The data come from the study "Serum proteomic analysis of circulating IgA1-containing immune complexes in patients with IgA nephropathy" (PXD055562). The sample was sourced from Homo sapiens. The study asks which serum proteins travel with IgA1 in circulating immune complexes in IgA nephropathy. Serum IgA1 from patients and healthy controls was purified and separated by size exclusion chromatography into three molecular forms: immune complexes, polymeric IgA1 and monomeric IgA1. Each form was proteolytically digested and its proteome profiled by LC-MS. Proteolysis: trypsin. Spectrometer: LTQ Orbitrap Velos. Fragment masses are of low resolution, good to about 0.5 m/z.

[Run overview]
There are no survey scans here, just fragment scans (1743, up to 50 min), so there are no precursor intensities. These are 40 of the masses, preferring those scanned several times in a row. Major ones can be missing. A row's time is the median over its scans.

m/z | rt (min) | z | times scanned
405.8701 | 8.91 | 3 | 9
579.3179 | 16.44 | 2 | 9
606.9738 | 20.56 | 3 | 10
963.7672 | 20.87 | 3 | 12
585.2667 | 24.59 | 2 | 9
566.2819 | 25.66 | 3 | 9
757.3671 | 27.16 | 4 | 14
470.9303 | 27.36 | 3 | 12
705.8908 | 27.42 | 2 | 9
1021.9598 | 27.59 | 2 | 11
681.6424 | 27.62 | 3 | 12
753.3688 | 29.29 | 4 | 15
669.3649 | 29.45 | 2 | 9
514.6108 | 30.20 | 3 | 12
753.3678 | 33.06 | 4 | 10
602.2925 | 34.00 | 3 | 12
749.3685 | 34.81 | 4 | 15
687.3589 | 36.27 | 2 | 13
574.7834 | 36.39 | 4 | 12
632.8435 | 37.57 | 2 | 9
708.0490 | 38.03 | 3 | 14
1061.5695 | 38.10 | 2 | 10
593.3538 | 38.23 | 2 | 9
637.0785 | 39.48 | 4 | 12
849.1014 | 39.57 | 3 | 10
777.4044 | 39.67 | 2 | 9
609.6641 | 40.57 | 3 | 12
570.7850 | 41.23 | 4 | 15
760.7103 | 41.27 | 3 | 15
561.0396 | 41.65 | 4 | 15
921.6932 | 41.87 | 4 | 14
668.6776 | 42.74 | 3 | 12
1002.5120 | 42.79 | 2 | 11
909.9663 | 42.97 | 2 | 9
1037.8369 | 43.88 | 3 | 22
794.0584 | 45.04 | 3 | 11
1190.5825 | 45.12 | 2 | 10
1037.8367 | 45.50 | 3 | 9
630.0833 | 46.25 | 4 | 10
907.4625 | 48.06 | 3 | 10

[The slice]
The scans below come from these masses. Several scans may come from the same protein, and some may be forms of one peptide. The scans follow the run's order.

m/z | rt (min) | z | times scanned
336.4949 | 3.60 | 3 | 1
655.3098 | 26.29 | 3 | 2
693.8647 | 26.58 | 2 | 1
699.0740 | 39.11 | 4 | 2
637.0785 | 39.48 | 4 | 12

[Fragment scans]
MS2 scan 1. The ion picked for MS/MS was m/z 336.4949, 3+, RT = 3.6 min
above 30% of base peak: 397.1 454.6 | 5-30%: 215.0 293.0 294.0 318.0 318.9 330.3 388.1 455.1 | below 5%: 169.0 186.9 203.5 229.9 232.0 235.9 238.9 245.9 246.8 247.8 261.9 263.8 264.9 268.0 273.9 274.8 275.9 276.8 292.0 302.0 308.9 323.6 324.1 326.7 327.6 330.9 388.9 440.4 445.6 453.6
Likeliest peptide: VDEEEMKK
How sure: 90%
Fragment assignments:
454.6 → y7++
397.1 → y6++
215.0 → b2

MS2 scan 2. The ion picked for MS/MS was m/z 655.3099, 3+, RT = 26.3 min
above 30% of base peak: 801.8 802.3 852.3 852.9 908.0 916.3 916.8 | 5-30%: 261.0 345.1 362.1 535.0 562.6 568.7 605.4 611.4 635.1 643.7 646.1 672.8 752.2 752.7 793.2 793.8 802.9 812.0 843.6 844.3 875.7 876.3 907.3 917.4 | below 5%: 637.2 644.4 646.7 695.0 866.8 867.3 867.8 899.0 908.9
Likeliest peptide: NVQFNYPHTSVTDVTQN
How sure: 99%
Fragment assignments:
916.3 → b16++
801.8 → b14++
852.3 → b15++
907.3 → b16-H2O++
875.7 → y15++
843.6 → b15-H2O++
362.1 → y3
793.2 → b14-H2O++ or b14-NH3++
812.0 → y14++
261.0 → y2
345.1 → y3-NH3
752.7 → b13++
644.4 → b11++
695.0 → b12++

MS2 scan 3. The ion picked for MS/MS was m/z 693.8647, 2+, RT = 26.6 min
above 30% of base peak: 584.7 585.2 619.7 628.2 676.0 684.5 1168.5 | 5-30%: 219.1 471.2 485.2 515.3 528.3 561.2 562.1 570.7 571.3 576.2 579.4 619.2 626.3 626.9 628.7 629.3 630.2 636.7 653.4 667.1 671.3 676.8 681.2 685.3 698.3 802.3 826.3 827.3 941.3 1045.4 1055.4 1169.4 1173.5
Likeliest peptide: NVKENIQDNISL
How sure: 99%
Fragment assignments:
584.7 → b10++
684.5 → parent-H2O++
628.2 → b11++
1168.5 → b10
585.2 → b5
826.3 → b7
528.3 → b9++
471.2 → b4
1173.5 → y10
561.2 → y5
681.2 → b6-NH3
1169.4 → b10 M+1
941.3 → b8
671.3 → y6-H2O
1055.4 → b9
1045.4 → y9
219.1 → y2
827.3 → b7 M+1
802.3 → y7
636.7 → y11++
698.3 → b6

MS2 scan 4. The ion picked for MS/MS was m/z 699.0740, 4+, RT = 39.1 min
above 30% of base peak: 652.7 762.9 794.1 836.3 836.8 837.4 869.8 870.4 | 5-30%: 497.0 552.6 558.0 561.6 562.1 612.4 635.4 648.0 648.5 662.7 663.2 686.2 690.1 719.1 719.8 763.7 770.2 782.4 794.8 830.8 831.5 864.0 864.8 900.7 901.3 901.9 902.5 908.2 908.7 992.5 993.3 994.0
Likeliest peptide: ADVQAHGEGQEFSITCLVDEEEMKK
How sure: 99%
Fragment assignments:
869.8 → y23+++
762.9 → y13++
837.4 → b16++
836.3 → y14++
794.1 → y21+++
900.7 → y15++
908.2 → y7 or y24+++
662.7 → y17+++ or y11++
635.4 → b12++
562.1 → b11++
612.4 → y10++

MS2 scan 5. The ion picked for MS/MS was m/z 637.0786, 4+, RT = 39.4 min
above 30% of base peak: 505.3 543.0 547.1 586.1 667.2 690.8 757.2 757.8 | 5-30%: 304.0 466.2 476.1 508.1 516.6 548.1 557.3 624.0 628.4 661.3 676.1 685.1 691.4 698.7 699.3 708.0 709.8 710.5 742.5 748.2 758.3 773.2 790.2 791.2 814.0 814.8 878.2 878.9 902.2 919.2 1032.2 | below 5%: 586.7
Likeliest peptide: GVKIEFDEDDGPITVADAWRALK
How sure: 90%
Fragment assignments:
757.2 → y14++
505.3 → y14+++
878.9 → y16++
699.3 → y13++ or b13-H2O++

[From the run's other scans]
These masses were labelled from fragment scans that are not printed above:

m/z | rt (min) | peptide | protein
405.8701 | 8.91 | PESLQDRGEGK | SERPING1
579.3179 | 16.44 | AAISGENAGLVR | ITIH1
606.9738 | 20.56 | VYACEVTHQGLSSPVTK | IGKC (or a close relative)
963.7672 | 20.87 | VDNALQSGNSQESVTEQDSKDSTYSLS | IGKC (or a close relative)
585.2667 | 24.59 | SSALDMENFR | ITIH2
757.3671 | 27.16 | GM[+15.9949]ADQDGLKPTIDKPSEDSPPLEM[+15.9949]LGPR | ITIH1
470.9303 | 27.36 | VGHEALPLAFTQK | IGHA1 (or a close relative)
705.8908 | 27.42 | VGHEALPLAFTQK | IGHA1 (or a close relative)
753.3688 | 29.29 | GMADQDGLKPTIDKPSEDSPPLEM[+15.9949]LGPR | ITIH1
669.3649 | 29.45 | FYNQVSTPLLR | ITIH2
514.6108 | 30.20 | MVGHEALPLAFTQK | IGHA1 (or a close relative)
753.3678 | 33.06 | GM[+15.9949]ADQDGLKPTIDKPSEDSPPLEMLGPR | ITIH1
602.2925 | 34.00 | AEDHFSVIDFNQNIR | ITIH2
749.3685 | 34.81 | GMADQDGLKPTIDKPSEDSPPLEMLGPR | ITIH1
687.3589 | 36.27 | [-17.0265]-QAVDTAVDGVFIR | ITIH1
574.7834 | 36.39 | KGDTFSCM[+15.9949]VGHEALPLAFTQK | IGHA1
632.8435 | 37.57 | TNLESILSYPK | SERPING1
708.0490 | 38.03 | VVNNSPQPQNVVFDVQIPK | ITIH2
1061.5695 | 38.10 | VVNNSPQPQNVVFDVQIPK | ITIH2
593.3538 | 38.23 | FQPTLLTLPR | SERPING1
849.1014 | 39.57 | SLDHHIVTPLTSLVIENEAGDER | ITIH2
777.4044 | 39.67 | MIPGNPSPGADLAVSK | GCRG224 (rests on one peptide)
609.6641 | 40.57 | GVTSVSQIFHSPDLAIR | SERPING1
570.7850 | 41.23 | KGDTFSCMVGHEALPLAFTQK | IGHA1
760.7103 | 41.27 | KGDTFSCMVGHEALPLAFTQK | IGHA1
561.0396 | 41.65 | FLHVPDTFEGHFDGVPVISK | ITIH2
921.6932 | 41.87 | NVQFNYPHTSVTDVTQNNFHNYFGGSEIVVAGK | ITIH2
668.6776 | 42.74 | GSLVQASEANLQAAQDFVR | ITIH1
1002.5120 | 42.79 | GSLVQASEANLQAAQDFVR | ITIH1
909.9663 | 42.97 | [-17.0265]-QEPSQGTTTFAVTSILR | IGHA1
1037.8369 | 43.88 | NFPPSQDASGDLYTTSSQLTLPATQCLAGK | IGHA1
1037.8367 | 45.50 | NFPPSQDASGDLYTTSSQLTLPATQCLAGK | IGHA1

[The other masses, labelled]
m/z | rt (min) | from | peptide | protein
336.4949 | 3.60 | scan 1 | VDEEEMKK | ITIH1
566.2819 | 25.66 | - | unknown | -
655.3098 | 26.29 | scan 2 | NVQFNYPHTSVTDVTQN | ITIH2
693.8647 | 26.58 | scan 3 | NVKENIQDNISL | ITIH2
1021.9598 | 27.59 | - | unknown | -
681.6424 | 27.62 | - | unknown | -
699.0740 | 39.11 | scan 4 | ADVQAHGEGQEFSITCLVDEEEMKK | ITIH1
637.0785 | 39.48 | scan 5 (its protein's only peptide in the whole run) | GVKIEFDEDDGPITVADAWRALK | RNF19B (rests on one peptide)
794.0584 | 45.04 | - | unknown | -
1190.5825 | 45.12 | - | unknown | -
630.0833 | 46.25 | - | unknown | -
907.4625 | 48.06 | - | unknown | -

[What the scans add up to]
- Scans 1 and 4: 2 peptides of Inter-alpha-trypsin inhibitor heavy chain H1 (ITIH1, P19827). These scans cover residues 525-549 of its 911 residues.
- Scans 2 and 3: 2 peptides of Inter-alpha-trypsin inhibitor heavy chain H2 (ITIH2, P19823). These scans cover residues 437-448 and 500-516 of its 946 residues.